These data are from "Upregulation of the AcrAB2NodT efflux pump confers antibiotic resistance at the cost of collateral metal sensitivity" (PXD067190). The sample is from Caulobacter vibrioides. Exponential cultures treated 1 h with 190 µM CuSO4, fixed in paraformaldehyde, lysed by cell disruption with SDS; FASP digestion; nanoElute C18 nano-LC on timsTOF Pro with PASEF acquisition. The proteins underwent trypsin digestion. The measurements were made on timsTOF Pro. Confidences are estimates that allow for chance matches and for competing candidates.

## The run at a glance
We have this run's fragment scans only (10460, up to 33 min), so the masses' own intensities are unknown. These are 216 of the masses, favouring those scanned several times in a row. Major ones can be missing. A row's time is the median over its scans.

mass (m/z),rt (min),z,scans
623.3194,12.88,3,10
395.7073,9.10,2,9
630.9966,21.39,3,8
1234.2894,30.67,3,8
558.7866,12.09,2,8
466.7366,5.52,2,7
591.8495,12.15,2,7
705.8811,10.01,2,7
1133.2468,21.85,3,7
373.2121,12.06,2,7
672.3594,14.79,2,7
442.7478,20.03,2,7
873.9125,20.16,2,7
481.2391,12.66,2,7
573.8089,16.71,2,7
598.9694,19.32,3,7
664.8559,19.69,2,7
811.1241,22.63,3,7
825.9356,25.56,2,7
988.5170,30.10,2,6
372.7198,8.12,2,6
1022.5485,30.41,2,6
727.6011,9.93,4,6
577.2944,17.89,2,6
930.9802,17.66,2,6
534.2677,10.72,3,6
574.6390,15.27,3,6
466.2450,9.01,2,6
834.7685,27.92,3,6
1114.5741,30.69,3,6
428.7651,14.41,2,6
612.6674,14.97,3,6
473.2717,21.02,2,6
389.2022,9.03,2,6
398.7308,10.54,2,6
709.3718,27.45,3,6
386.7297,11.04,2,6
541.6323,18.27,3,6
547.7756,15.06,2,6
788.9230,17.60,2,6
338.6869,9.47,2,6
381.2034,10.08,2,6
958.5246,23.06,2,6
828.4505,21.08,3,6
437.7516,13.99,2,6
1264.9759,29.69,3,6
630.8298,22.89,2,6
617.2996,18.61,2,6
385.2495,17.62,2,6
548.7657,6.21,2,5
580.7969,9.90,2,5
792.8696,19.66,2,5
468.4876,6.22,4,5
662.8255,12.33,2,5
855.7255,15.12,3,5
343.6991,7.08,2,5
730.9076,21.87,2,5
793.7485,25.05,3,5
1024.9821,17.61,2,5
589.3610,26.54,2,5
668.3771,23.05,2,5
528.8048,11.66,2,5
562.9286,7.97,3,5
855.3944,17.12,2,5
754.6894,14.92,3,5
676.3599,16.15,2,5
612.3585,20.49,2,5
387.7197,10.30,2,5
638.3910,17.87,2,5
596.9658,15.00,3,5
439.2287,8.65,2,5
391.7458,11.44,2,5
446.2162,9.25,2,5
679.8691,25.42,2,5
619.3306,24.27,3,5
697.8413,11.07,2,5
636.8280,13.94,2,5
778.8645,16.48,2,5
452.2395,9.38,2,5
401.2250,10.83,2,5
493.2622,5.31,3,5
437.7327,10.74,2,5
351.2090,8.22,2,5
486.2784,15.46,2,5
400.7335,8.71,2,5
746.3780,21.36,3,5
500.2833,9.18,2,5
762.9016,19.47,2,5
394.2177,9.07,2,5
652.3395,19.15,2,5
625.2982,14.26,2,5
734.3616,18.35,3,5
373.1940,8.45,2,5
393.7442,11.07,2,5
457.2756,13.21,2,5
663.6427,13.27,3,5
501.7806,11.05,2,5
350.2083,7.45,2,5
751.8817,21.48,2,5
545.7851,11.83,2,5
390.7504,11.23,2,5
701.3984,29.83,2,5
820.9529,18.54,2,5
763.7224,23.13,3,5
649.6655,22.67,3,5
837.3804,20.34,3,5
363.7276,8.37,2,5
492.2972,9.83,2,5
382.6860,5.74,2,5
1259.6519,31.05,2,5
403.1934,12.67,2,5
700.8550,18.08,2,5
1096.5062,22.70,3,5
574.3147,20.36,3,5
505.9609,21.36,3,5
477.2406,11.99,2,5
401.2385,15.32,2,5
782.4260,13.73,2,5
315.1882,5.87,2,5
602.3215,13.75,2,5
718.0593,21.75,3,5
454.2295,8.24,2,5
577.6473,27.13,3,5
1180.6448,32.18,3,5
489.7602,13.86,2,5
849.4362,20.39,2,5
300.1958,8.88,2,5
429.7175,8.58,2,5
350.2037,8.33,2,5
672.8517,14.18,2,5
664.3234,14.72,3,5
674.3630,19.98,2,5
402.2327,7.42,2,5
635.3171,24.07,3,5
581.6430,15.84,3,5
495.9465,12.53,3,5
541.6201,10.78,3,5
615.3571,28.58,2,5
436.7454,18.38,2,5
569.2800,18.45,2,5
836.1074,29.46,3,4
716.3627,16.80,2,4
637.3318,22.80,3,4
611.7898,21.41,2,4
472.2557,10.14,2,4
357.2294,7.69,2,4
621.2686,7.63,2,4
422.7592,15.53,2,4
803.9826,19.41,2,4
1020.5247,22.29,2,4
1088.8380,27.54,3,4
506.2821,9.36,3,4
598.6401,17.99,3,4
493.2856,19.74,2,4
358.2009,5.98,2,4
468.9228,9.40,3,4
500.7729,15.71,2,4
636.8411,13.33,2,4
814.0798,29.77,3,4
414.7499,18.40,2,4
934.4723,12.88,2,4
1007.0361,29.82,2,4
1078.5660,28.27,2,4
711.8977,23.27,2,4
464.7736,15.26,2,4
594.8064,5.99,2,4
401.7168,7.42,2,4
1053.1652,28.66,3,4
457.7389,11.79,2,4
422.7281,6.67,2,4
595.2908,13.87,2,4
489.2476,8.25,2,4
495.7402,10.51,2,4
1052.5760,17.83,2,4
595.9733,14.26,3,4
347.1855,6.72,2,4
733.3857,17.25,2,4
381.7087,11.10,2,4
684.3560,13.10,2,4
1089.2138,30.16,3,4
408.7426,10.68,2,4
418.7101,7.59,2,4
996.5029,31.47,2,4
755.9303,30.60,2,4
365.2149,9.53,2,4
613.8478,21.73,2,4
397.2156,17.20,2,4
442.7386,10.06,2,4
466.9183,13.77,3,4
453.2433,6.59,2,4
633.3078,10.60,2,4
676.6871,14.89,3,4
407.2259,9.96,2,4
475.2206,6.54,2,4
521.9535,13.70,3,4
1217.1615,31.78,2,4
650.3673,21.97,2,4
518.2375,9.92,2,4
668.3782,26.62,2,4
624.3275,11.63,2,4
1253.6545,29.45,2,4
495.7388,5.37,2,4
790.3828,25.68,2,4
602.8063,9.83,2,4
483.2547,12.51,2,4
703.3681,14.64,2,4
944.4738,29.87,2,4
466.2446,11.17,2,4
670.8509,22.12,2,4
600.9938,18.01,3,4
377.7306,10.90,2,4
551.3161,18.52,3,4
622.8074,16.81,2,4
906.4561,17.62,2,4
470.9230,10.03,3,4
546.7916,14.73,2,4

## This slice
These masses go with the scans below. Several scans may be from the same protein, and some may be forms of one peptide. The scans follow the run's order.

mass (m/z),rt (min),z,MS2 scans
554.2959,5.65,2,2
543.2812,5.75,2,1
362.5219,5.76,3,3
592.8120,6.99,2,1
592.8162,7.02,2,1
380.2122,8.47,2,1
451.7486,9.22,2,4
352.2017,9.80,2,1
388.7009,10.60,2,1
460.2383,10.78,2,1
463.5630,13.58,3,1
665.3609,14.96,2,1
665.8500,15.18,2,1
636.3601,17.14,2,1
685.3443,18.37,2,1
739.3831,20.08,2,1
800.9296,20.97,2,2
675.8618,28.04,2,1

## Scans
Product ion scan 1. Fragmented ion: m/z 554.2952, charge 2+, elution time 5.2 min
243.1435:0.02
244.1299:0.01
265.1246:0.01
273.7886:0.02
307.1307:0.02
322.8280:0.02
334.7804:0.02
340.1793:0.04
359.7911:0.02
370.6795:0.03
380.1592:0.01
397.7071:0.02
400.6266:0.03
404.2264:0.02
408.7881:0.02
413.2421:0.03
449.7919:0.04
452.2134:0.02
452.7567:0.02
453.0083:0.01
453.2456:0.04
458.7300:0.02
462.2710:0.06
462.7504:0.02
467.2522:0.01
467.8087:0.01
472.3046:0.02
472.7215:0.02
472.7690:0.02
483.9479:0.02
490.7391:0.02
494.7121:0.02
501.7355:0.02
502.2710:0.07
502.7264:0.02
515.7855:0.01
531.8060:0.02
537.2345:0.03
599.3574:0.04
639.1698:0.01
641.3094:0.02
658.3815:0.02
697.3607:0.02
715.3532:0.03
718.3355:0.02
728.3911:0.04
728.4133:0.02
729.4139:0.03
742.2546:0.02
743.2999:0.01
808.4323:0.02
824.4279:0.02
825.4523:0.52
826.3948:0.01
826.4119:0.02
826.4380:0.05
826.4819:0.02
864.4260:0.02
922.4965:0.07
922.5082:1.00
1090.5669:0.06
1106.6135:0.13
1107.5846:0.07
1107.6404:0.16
What each peak is: 265.1246 [b(3)-H2O+], 404.2264 [y(7)-H2O++], 452.2134 [int(PPEQ)], 452.7567 [y(8)-H2O++], 453.2456 [y(8)-NH3++], 599.3574 [y(5)+], 728.3911 [y(6)+], 808.4323 [y(7)-NH3+], 825.4523 [y(7)+], 864.4260 [b(8)+], 922.5082 [y(8)+], 1107.5846 [precursor+]
Candidates, best first: {"NAPPEQARPK": 0.99}

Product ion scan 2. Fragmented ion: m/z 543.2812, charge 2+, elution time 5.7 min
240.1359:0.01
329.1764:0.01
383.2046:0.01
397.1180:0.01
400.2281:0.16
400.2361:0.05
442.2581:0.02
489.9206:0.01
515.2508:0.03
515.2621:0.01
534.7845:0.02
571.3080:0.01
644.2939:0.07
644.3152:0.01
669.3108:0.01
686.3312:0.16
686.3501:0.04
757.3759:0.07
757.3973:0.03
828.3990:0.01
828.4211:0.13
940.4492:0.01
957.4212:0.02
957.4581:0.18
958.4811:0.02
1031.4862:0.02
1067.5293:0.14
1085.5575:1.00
What each peak is: 240.1359 [b(2)-H2O+], 329.1764 [b(3)+], 383.2046 [y(3)-NH3+], 400.2281 [y(3)+], 442.2581 [b(4)+], 515.2621 [y(4)+], 571.3080 [b(5)+], 644.2939 [y(5)+], 669.3108 [b(6)-NH3+], 686.3312 [b(6)+], 757.3759 [y(6)+], 828.4211 [y(7)+], 940.4492 [y(8)-NH3+], 957.4581 [y(8)+], 1085.5575 [precursor+]
Candidates, best first: {"KEALEDPQR": 0.50, "KEAIEDPQR": 0.50}

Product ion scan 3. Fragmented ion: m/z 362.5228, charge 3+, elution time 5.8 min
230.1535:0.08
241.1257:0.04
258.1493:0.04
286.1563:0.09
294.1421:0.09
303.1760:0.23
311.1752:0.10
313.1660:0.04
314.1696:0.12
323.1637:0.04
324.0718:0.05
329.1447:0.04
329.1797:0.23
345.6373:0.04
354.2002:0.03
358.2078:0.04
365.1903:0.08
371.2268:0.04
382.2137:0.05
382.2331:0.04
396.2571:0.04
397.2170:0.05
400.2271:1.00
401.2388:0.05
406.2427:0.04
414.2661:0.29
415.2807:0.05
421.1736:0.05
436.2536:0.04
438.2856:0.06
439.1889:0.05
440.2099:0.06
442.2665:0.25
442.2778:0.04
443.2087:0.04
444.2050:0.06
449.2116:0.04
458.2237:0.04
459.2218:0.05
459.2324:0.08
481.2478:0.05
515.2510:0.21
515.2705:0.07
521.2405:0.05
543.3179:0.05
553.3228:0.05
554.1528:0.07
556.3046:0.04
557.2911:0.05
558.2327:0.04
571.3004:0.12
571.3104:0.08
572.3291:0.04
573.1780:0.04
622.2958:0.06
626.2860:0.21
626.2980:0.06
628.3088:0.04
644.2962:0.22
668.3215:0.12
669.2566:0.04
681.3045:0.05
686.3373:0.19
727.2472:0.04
What each peak is: 230.1535 [a(2)+], 258.1493 [b(2)+], 286.1563 [b(5)++], 303.1760 [y(2)+], 311.1752 [b(3)-H2O+], 314.1696 [int(EAL)], 329.1797 [b(3)+], 400.2271 [y(3)+], 414.2661 [a(4)+], 442.2665 [b(4)+], 443.2087 [int(EALE)], 515.2510 [y(4)+], 571.3104 [b(5)+], 626.2860 [y(5)-H2O+], 644.2962 [y(5)+], 668.3215 [b(6)-H2O+], 686.3373 [b(6)+]
Candidates, best first: {"KEALEDPQR": 0.50, "KEAIEDPQR": 0.50}

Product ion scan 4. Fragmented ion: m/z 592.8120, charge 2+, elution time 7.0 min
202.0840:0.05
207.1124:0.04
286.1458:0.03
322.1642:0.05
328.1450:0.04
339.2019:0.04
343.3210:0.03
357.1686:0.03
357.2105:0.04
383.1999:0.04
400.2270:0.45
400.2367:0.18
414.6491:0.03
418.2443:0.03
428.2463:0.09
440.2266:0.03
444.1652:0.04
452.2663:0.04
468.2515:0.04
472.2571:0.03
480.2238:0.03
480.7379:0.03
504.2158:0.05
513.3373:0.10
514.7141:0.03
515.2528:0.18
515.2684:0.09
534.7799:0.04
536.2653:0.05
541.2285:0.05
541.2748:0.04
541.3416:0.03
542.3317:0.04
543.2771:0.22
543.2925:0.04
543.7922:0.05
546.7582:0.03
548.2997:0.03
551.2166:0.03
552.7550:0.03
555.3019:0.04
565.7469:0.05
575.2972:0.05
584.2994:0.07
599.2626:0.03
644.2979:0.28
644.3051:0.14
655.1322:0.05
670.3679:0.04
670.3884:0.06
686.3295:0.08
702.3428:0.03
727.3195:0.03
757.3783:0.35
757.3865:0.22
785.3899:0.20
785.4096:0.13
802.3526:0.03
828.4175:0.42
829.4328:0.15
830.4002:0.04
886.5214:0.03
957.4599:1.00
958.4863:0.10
What each peak is: 286.1458 [y(2)-NH3+], 339.2019 [b(3)-H2O+], 357.2105 [b(3)+], 383.1999 [y(3)-NH3+], 400.2270 [y(3)+], 428.2463 [b(4)+], 513.3373 [a(5)+], 515.2528 [y(4)+], 541.3416 [b(5)+], 543.2771 [y(9)++], 584.2994 [precursor-NH3++], 644.2979 [y(5)+], 670.3679 [b(6)+], 757.3865 [y(6)+], 785.4096 [b(7)+], 828.4175 [y(7)+], 957.4599 [y(8)+]
Candidates, best first: {"VKEAIEDPQR": 0.70, "VKEALEDPQR": 0.30}

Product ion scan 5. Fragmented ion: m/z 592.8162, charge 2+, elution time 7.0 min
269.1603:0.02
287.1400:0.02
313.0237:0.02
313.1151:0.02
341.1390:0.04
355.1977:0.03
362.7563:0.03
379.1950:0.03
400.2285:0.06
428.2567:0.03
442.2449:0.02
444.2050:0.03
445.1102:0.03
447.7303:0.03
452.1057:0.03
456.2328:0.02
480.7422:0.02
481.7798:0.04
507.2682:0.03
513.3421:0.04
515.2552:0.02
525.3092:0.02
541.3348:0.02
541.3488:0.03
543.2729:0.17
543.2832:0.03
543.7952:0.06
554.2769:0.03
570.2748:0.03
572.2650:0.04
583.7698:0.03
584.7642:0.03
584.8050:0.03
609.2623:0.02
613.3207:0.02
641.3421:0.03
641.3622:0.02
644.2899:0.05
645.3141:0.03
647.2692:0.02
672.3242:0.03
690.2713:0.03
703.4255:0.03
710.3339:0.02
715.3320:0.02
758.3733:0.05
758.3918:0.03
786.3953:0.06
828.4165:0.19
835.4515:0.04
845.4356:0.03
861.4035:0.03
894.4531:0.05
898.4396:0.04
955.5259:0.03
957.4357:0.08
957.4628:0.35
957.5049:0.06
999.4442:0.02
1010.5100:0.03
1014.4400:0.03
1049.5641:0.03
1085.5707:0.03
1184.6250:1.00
What each peak is: 379.1950 [y(6)++], 400.2285 [y(3)+], 428.2567 [b(4)+], 513.3421 [a(5)+], 515.2552 [y(4)+], 541.3348 [b(5)+], 543.2832 [y(9)++], 644.2899 [y(5)+], 828.4165 [y(7)+], 957.4628 [y(8)+], 1010.5100 [b(9)+], 1085.5707 [y(9)+], 1184.6250 [precursor+]
Candidates, best first: {"VKEAIEDPQR": 0.70, "VKEALEDPQR": 0.30}

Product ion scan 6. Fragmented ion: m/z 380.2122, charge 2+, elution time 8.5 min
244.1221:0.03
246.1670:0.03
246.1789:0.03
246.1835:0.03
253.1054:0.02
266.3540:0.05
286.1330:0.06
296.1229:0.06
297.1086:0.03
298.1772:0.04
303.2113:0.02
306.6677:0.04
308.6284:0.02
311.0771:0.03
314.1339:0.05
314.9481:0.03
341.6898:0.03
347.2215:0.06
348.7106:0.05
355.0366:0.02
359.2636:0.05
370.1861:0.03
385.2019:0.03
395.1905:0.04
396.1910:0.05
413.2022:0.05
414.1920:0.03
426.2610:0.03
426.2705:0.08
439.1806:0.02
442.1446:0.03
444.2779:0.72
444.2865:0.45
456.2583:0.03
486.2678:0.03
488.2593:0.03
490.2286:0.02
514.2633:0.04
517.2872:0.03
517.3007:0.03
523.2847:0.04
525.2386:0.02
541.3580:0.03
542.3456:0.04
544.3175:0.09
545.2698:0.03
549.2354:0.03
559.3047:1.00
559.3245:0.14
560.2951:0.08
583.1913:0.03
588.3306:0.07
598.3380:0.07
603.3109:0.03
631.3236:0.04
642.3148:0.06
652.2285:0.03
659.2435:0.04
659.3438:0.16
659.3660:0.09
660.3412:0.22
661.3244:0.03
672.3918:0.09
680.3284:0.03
What each peak is: 246.1835 [y(2)+], 296.1229 [int(DPT-H2O)], 298.1772 [int(PTV)], 314.1339 [int(DPT)], 395.1905 [b(4)-H2O+], 413.2022 [b(4)+], 426.2705 [y(4)-H2O+], 444.2779 [y(4)+], 559.3047 [y(5)+], 672.3918 [y(6)+]
Candidates, best first: {"SIDPTVK": 0.98}

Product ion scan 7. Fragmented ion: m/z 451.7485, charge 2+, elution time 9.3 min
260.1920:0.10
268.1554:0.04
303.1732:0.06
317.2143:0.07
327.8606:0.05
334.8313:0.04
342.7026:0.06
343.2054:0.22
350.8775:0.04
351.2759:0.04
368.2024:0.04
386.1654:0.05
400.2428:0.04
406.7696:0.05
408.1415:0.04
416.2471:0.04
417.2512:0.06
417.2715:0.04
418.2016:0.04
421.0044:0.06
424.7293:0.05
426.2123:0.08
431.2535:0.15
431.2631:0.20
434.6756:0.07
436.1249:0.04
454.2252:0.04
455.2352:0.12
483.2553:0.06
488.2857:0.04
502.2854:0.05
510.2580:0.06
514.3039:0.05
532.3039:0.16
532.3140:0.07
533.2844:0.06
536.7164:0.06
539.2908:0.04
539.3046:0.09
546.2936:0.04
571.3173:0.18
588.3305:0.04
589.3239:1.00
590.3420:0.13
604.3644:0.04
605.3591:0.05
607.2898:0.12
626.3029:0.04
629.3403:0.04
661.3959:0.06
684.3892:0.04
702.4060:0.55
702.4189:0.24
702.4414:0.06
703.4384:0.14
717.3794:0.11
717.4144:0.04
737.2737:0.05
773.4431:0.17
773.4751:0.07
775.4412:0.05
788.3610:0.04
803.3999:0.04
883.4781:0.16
What each peak is: 260.1920 [y(2)+], 317.2143 [y(3)+], 342.7026 [y(8)-H2O++], 431.2535 [y(5)+], 454.2252 [b(5)-H2O+], 532.3039 [y(6)+], 571.3173 [y(7)-H2O+], 589.3239 [y(7)+], 684.3892 [y(8)-H2O+], 702.4060 [y(8)+], 773.4431 [y(9)+]
Candidates, best first: {"EALGTGGGIK": 0.99}

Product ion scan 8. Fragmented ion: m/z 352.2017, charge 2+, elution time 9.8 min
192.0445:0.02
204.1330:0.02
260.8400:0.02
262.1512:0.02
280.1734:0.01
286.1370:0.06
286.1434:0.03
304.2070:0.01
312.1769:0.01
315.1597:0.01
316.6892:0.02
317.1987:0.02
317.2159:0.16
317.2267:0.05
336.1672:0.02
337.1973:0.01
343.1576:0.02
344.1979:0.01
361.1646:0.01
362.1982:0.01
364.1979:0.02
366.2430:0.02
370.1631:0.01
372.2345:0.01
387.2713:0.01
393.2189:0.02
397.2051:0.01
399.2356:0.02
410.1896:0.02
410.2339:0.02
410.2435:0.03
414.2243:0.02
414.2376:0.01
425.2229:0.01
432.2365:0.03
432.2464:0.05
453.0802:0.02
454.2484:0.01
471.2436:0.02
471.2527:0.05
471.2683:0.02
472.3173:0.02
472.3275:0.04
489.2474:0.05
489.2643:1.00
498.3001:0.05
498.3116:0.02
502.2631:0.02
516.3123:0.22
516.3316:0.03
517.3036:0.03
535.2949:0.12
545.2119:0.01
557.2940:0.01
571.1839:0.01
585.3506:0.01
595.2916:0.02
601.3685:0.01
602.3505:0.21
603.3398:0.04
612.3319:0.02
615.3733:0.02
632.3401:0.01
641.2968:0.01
What each peak is: 204.1330 [y(2)+], 286.1370 [int(IGD)], 317.2159 [y(3)+], 343.1576 [int(GDLG)], 414.2376 [y(4)-H2O+], 432.2464 [y(4)+], 471.2527 [y(5)-H2O+], 489.2643 [y(5)+], 557.2940 [b(6)+], 602.3505 [y(6)+]
Candidates, best first: {"TIGDLGK": 0.99}

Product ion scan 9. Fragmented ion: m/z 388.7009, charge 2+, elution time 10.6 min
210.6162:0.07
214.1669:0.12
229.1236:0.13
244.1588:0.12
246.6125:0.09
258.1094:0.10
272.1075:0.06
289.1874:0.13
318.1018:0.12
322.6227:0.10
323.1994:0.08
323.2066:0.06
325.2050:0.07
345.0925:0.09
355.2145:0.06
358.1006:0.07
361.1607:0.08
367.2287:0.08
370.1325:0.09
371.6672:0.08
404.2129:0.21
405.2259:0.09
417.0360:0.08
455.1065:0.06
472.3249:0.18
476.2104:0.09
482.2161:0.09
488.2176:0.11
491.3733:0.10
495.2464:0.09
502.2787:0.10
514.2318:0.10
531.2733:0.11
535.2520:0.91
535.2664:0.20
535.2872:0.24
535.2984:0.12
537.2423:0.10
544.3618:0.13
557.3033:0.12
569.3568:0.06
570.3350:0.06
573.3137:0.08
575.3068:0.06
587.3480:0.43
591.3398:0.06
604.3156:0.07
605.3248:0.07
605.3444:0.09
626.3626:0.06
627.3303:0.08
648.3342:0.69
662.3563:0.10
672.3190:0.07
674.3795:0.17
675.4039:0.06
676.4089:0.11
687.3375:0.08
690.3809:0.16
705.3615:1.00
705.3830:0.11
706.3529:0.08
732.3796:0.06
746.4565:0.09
What each peak is: 258.1094 [int(DAA)], 289.1874 [y(3)+], 404.2129 [y(4)+], 488.2176 [b(5)+], 535.2520 [y(5)+], 648.3342 [y(6)+], 687.3375 [y(7)-H2O+], 705.3615 [y(7)+]
Candidates, best first: {"AGLMDAAK": 0.99}

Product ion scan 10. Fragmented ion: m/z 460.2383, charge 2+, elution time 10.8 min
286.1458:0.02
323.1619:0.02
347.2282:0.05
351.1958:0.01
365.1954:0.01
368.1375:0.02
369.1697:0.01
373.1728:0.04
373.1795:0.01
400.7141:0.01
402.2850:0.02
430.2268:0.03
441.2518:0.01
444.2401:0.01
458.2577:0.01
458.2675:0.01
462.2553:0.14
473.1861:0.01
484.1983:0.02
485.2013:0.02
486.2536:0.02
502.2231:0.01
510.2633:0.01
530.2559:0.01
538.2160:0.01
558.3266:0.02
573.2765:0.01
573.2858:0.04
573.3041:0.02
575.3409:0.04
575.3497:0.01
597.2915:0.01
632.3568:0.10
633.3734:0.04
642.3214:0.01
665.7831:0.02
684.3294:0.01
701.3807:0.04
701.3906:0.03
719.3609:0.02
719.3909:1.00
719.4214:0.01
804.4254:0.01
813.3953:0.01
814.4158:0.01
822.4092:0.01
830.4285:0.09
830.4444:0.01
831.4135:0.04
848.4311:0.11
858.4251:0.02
What each peak is: 347.2282 [y(3)+], 351.1958 [y(7)-H2O++], 373.1728 [int(SGLD)], 444.2401 [y(4)-H2O+], 462.2553 [y(4)+], 575.3409 [y(5)+], 632.3568 [y(6)+], 701.3807 [y(7)-H2O+], 719.3909 [y(7)+], 830.4285 [y(8)-H2O+], 831.4135 [y(8)-NH3+], 848.4311 [y(8)+]
Candidates, best first: {"AESGLDLSK": 0.99}

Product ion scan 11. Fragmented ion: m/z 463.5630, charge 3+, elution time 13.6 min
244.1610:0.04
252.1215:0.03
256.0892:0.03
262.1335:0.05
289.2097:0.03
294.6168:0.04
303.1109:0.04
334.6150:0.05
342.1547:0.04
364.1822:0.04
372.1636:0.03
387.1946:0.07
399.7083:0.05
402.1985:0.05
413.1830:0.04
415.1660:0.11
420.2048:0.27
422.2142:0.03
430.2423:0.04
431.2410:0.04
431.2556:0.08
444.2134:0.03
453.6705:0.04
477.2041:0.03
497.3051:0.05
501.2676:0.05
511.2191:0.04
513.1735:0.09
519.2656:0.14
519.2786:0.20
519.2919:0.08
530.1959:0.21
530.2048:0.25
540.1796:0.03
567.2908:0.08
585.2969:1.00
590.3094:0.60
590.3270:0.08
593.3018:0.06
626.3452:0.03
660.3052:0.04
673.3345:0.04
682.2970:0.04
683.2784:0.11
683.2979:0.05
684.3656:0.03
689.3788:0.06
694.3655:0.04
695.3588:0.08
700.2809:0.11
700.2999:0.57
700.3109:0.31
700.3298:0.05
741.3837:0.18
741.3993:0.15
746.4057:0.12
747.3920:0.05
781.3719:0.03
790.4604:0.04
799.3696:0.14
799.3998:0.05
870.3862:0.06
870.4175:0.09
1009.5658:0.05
What each peak is: 262.1335 [y(2)+], 402.1985 [y(4)-H2O+], 415.1660 [b(3)+], 420.2048 [y(4)+], 430.2423 [y(9)++], 501.2676 [y(5)-H2O+], 513.1735 [b(4)-NH3+], 519.2786 [y(5)+], 530.1959 [b(4)+], 590.3094 [y(6)+], 682.2970 [b(6)-H2O+], 683.2784 [b(6)-NH3+], 689.3788 [y(7)+], 700.2999 [b(6)+], 746.4057 [y(8)+], 781.3719 [b(7)-H2O+], 799.3696 [b(7)+], 870.4175 [b(8)+]
Candidates, best first: {"NHYDIGVAVGTDK": 0.99}

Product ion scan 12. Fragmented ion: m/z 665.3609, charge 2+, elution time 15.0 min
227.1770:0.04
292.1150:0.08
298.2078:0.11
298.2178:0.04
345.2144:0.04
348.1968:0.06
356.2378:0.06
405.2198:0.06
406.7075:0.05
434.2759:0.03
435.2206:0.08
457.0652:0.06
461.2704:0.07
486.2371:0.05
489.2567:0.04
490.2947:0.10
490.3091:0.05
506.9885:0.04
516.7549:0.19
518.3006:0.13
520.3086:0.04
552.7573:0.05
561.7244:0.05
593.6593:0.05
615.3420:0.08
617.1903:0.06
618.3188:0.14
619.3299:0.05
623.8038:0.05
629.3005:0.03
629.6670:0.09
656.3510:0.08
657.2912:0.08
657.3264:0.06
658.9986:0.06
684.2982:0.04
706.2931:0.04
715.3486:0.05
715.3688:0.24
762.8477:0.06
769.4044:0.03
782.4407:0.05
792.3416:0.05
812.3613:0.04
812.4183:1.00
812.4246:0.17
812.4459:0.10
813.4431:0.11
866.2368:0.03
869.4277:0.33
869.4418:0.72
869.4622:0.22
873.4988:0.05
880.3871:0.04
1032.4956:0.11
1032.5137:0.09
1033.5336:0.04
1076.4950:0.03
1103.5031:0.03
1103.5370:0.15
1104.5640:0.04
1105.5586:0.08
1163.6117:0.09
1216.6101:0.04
What each peak is: 227.1770 [b(2)+], 298.2078 [b(3)+], 406.7075 [y(8)++], 435.2206 [y(9)++], 461.2704 [b(4)+], 516.7549 [y(10)++], 518.3006 [b(5)+], 615.3420 [b(6)+], 618.3188 [y(6)+], 656.3510 [precursor-H2O++], 715.3688 [y(7)+], 812.4246 [y(8)+], 869.4418 [y(9)+], 1032.5137 [y(10)+], 1103.5370 [y(11)+], 1216.6101 [y(12)+]
Candidates, best first: {"ILAYGPPPTSGTR": 0.99}

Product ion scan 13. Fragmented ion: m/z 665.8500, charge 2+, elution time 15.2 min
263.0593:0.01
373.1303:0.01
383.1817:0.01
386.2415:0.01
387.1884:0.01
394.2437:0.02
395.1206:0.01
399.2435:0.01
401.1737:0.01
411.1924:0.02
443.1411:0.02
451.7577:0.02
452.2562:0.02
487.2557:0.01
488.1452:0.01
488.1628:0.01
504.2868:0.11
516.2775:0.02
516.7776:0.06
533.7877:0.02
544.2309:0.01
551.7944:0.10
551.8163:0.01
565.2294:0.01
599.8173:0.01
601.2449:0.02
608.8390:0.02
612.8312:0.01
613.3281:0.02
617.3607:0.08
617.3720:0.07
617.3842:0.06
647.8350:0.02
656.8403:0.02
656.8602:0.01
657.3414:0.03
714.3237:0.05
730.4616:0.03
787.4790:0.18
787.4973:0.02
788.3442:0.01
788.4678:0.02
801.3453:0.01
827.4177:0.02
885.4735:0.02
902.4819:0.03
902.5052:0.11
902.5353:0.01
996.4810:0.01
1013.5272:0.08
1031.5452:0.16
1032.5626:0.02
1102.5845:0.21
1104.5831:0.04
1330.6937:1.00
What each peak is: 394.2437 [y(7)++], 399.2435 [y(3)-H2O+], 411.1924 [b(4)-H2O+], 451.7577 [y(8)++], 487.2557 [y(4)-NH3+], 504.2868 [y(4)+], 516.2775 [y(9)++], 544.2309 [b(5)+], 551.7944 [y(10)++], 599.8173 [y(11)-NH3++], 601.2449 [b(6)+], 617.3720 [y(5)+], 656.8403 [precursor-H2O++], 657.3414 [precursor-NH3++], 714.3237 [b(7)+], 730.4616 [y(6)+], 787.4790 [y(7)+], 827.4177 [b(8)+], 885.4735 [y(8)-NH3+], 902.5052 [y(8)+], 1013.5272 [y(9)-H2O+], 1031.5452 [y(9)+], 1102.5845 [y(10)+], 1330.6937 [precursor+]
Candidates, best first: {"DLAEDGLLSNKR": 0.99}

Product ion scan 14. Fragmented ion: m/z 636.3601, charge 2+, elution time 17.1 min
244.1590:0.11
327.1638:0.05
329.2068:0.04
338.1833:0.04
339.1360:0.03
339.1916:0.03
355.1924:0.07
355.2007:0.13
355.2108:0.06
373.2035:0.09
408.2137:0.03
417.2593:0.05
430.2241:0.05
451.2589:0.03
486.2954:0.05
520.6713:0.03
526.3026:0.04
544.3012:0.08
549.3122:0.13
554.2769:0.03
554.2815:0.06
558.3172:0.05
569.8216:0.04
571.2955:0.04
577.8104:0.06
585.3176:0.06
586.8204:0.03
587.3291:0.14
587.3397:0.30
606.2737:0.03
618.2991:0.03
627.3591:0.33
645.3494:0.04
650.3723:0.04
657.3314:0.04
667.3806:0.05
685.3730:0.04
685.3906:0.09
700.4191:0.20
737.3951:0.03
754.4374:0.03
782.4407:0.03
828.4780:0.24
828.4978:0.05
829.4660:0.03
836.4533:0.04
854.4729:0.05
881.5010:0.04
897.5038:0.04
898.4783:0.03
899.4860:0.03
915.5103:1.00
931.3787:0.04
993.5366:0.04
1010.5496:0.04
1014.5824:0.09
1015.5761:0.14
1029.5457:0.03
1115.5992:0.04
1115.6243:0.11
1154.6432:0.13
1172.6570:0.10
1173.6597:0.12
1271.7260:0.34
What each peak is: 355.2007 [y(3)-H2O+], 373.2035 [y(3)+], 486.2954 [y(4)+], 549.3122 [y(10)-H2O++], 558.3172 [y(10)++], 586.8204 [y(11)++], 587.3397 [y(5)+], 627.3591 [precursor-H2O++], 667.3806 [b(7)-H2O+], 685.3906 [b(7)+], 700.4191 [y(6)+], 828.4780 [y(7)+], 881.5010 [b(9)-H2O+], 897.5038 [y(8)-H2O+], 898.4783 [y(8)-NH3+], 899.4860 [y(8)-NH3+ 13C], 915.5103 [y(8)+], 1010.5496 [b(10)-H2O+], 1014.5824 [y(9)+], 1115.6243 [y(10)+], 1154.6432 [y(11)-H2O+], 1172.6570 [y(11)+], 1173.6597 [y(11)+ 13C]
Candidates, best first: {"VGTVSQITLEPK": 0.99}

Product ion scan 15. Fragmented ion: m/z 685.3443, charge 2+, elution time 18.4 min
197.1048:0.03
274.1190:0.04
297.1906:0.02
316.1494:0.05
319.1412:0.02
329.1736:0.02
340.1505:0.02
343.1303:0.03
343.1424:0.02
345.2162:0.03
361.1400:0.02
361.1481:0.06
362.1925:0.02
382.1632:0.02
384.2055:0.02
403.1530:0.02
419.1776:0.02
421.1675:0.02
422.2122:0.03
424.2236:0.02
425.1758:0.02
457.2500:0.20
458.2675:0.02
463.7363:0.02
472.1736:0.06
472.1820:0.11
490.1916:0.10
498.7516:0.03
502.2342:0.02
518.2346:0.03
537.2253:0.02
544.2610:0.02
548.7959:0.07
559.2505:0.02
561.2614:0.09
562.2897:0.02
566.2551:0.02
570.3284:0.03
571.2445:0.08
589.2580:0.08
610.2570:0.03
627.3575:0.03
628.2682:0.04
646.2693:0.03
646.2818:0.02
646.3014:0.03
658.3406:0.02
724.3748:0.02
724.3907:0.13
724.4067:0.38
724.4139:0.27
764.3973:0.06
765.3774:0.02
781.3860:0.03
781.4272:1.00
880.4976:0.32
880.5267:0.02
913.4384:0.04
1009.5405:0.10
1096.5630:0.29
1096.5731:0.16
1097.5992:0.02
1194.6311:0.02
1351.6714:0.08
What each peak is: 274.1190 [b(2)+], 316.1494 [int(SEV)], 343.1424 [b(3)-H2O+], 361.1481 [b(3)+], 457.2500 [y(4)+], 472.1820 [b(4)-H2O+], 490.1916 [b(4)+], 548.7959 [y(11)++], 561.2614 [a(5)+], 570.3284 [y(5)+], 571.2445 [b(5)-H2O+], 589.2580 [b(5)+], 627.3575 [y(6)+], 628.2682 [b(6)-H2O+], 646.2818 [b(6)+], 724.4067 [y(7)+], 764.3973 [y(8)-NH3+], 781.4272 [y(8)+], 880.4976 [y(9)+], 913.4384 [b(9)+], 1009.5405 [y(10)+], 1096.5731 [y(11)+]
Candidates, best first: {"SWSEVGPGLPNAR": 0.99}

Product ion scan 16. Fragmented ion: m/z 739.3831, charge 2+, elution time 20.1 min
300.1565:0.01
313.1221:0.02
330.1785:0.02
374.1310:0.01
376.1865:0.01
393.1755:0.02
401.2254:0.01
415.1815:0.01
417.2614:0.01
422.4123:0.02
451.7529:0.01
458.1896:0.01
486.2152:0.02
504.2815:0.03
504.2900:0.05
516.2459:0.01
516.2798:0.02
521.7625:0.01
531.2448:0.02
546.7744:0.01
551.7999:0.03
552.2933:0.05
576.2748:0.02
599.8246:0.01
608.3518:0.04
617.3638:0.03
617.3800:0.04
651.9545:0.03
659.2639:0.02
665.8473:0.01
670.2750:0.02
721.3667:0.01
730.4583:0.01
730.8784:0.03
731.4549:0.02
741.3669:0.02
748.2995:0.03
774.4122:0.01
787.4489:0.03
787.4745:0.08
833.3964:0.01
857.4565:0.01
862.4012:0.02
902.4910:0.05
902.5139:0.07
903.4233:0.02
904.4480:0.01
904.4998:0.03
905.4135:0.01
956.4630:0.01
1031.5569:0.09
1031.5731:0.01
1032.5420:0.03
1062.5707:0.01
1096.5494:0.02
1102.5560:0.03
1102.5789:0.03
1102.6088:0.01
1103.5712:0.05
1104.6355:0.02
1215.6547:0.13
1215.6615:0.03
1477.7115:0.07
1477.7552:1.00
Relative to scan 13, the neutral mass is about 147.07 Da heavier. The peaks in common include scan 13's y(6)+, y(7)+, y(8)+, y(8)++, y(9)+, y(9)++, y(10)+ and y(10)++.
What each peak is: 300.1565 [int(DLA)], 330.1785 [int(SNK)], 376.1865 [b(3)+], 415.1815 [int(EDGL)], 417.2614 [y(3)+], 451.7529 [y(8)++], 504.2900 [y(4)+], 516.2798 [y(9)++], 551.7999 [y(10)++], 576.2748 [b(5)+], 599.8246 [y(11)-NH3++], 617.3800 [y(5)+], 665.8473 [y(12)++], 730.4583 [y(6)+], 730.8784 [precursor-NH3++], 787.4745 [y(7)+], 902.5139 [y(8)+], 956.4630 [b(9)-H2O+], 1031.5569 [y(9)+], 1102.5789 [y(10)+], 1215.6615 [y(11)+]
Candidates, best first: {"FDLAEDGLLSNKR": 0.99}

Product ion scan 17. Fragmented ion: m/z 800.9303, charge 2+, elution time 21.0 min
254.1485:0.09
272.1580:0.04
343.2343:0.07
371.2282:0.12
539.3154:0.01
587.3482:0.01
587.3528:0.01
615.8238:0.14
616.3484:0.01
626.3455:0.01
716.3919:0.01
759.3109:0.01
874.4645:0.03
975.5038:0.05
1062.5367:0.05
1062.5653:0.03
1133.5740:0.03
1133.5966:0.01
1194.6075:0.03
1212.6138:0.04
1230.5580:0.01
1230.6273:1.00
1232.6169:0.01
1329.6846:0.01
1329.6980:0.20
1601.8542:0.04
What each peak is: 254.1485 [b(3)-H2O+], 272.1580 [b(3)+], 343.2343 [a(4)+], 371.2282 [b(4)+], 539.3154 [b(6)+], 587.3528 [y(5)+], 615.8238 [y(12)++], 626.3455 [b(7)+], 716.3919 [y(6)+], 874.4645 [y(8)+], 975.5038 [y(9)+], 1062.5367 [y(10)+], 1133.5740 [y(11)+], 1212.6138 [y(12)-H2O+], 1230.6273 [y(12)+], 1329.6980 [y(13)+]
Candidates, best first: {"ATVVPASTSAEDILAR": 0.99}

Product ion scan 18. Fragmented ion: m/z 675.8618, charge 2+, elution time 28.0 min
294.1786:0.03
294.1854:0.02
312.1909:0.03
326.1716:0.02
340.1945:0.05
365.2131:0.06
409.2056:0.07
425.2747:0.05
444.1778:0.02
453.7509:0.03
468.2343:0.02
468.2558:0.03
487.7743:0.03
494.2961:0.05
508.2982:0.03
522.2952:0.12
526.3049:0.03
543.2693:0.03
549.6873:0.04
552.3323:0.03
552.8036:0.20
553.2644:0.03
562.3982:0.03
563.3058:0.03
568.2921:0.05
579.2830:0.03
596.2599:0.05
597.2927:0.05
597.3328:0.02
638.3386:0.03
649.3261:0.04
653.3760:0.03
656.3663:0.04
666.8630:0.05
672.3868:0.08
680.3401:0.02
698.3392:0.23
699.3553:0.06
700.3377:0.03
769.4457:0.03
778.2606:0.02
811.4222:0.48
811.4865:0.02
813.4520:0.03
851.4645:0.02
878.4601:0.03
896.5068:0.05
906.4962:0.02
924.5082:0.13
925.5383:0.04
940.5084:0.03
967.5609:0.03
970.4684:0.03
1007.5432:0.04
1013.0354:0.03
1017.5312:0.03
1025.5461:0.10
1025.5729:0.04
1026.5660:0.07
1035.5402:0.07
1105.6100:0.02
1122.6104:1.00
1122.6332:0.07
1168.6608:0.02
What each peak is: 294.1786 [int(LPT-H2O)], 312.1909 [int(LPT)], 326.1716 [b(3)+], 340.1945 [y(3)+], 409.2056 [b(4)-H2O+], 425.2747 [int(LPTI)], 453.7509 [y(8)-H2O++], 468.2558 [y(4)+], 522.2952 [b(5)-H2O+], 552.8036 [y(10)-H2O++], 579.2830 [y(5)-H2O+], 597.2927 [y(5)+], 653.3760 [b(6)+], 666.8630 [precursor-H2O++], 680.3401 [y(6)-H2O+], 698.3392 [y(6)+], 811.4222 [y(7)+], 906.4962 [y(8)-H2O+], 924.5082 [y(8)+], 1007.5432 [y(9)-H2O+], 1025.5729 [y(9)+], 1122.6104 [y(10)+]
Candidates, best first: {"DLPTILTEQIAH": 0.99}

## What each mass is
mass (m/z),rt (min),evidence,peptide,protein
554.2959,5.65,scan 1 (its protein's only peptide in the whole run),NAPPEQARPK,trpE (rests on one peptide)
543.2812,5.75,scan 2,KEALEDPQR (I or L uncertain),Dihydrolipoyllysine-residue succinyltransferase component of 2-oxoglutarate dehydrogenase complex (Q9AB91)
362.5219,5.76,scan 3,KEALEDPQR (I or L uncertain),Dihydrolipoyllysine-residue succinyltransferase component of 2-oxoglutarate dehydrogenase complex (Q9AB91)
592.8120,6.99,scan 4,VKEAIEDPQR (I or L uncertain),Dihydrolipoyllysine-residue succinyltransferase component of 2-oxoglutarate dehydrogenase complex (Q9AB91)
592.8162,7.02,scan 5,VKEAIEDPQR (I or L uncertain),Dihydrolipoyllysine-residue succinyltransferase component of 2-oxoglutarate dehydrogenase complex (Q9AB91)
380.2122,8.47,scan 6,SIDPTVK,mlaD
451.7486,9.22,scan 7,EALGTGGGIK,"Phosphate ABC transporter, periplasmic phosphate-binding protein PstS, putative (Q9A849)"
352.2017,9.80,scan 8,TIGDLGK,Dihydrolipoyllysine-residue succinyltransferase component of 2-oxoglutarate dehydrogenase complex (Q9AB91)
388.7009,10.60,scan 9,AGLMDAAK,carA
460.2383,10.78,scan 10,AESGLDLSK,Dihydrolipoyllysine-residue succinyltransferase component of 2-oxoglutarate dehydrogenase complex (Q9AB91)
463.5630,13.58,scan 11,NHYDIGVAVGTDK,Dihydrolipoyllysine-residue succinyltransferase component of 2-oxoglutarate dehydrogenase complex (Q9AB91)
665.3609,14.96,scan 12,ILAYGPPPTSGTR,"Phosphate ABC transporter, periplasmic phosphate-binding protein PstS, putative (Q9A849)"
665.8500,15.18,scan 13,DLAEDGLLSNKR,xylC
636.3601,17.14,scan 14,VGTVSQITLEPK,mlaD
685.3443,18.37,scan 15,SWSEVGPGLPNAR,"Phosphate ABC transporter, periplasmic phosphate-binding protein PstS, putative (Q9A849)"
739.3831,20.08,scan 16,FDLAEDGLLSNKR,xylC
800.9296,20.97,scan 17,ATVVPASTSAEDILAR,carA
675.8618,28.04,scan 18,DLPTILTEQIAH,ppa

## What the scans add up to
- Scans 2, 3, 4, 5, 8, 10 and 11: 5 peptides of Dihydrolipoyllysine-residue succinyltransferase component of 2-oxoglutarate dehydrogenase complex (CC_0340, Q9AB91). These scans cover residues 123-131, 262-274, 295-301 and 388-397 of its 402 residues.
- Scans 6 and 14: 2 peptides of Outer membrane lipid asymmetry maintenance protein MlaD (mlaD, A0A290MNT8). These scans cover residues 65-76 and 85-91 of its 170 residues.
- Scans 7, 12 and 15: 3 peptides of Phosphate ABC transporter, periplasmic phosphate-binding protein PstS, putative (CC_1515, Q9A849). These scans cover residues 58-67 and 152-177 of its 346 residues.
- Scans 9 and 17: 2 peptides of Carbamoyl phosphate synthase small chain (carA, Q9A4J7). These scans cover residues 225-240 and 381-388 of its 388 residues.
- Scans 13 and 16: 2 peptides of D-xylonolactone lactonase (xylC, Q9A9Z1). These scans cover residues 169-181 of its 289 residues.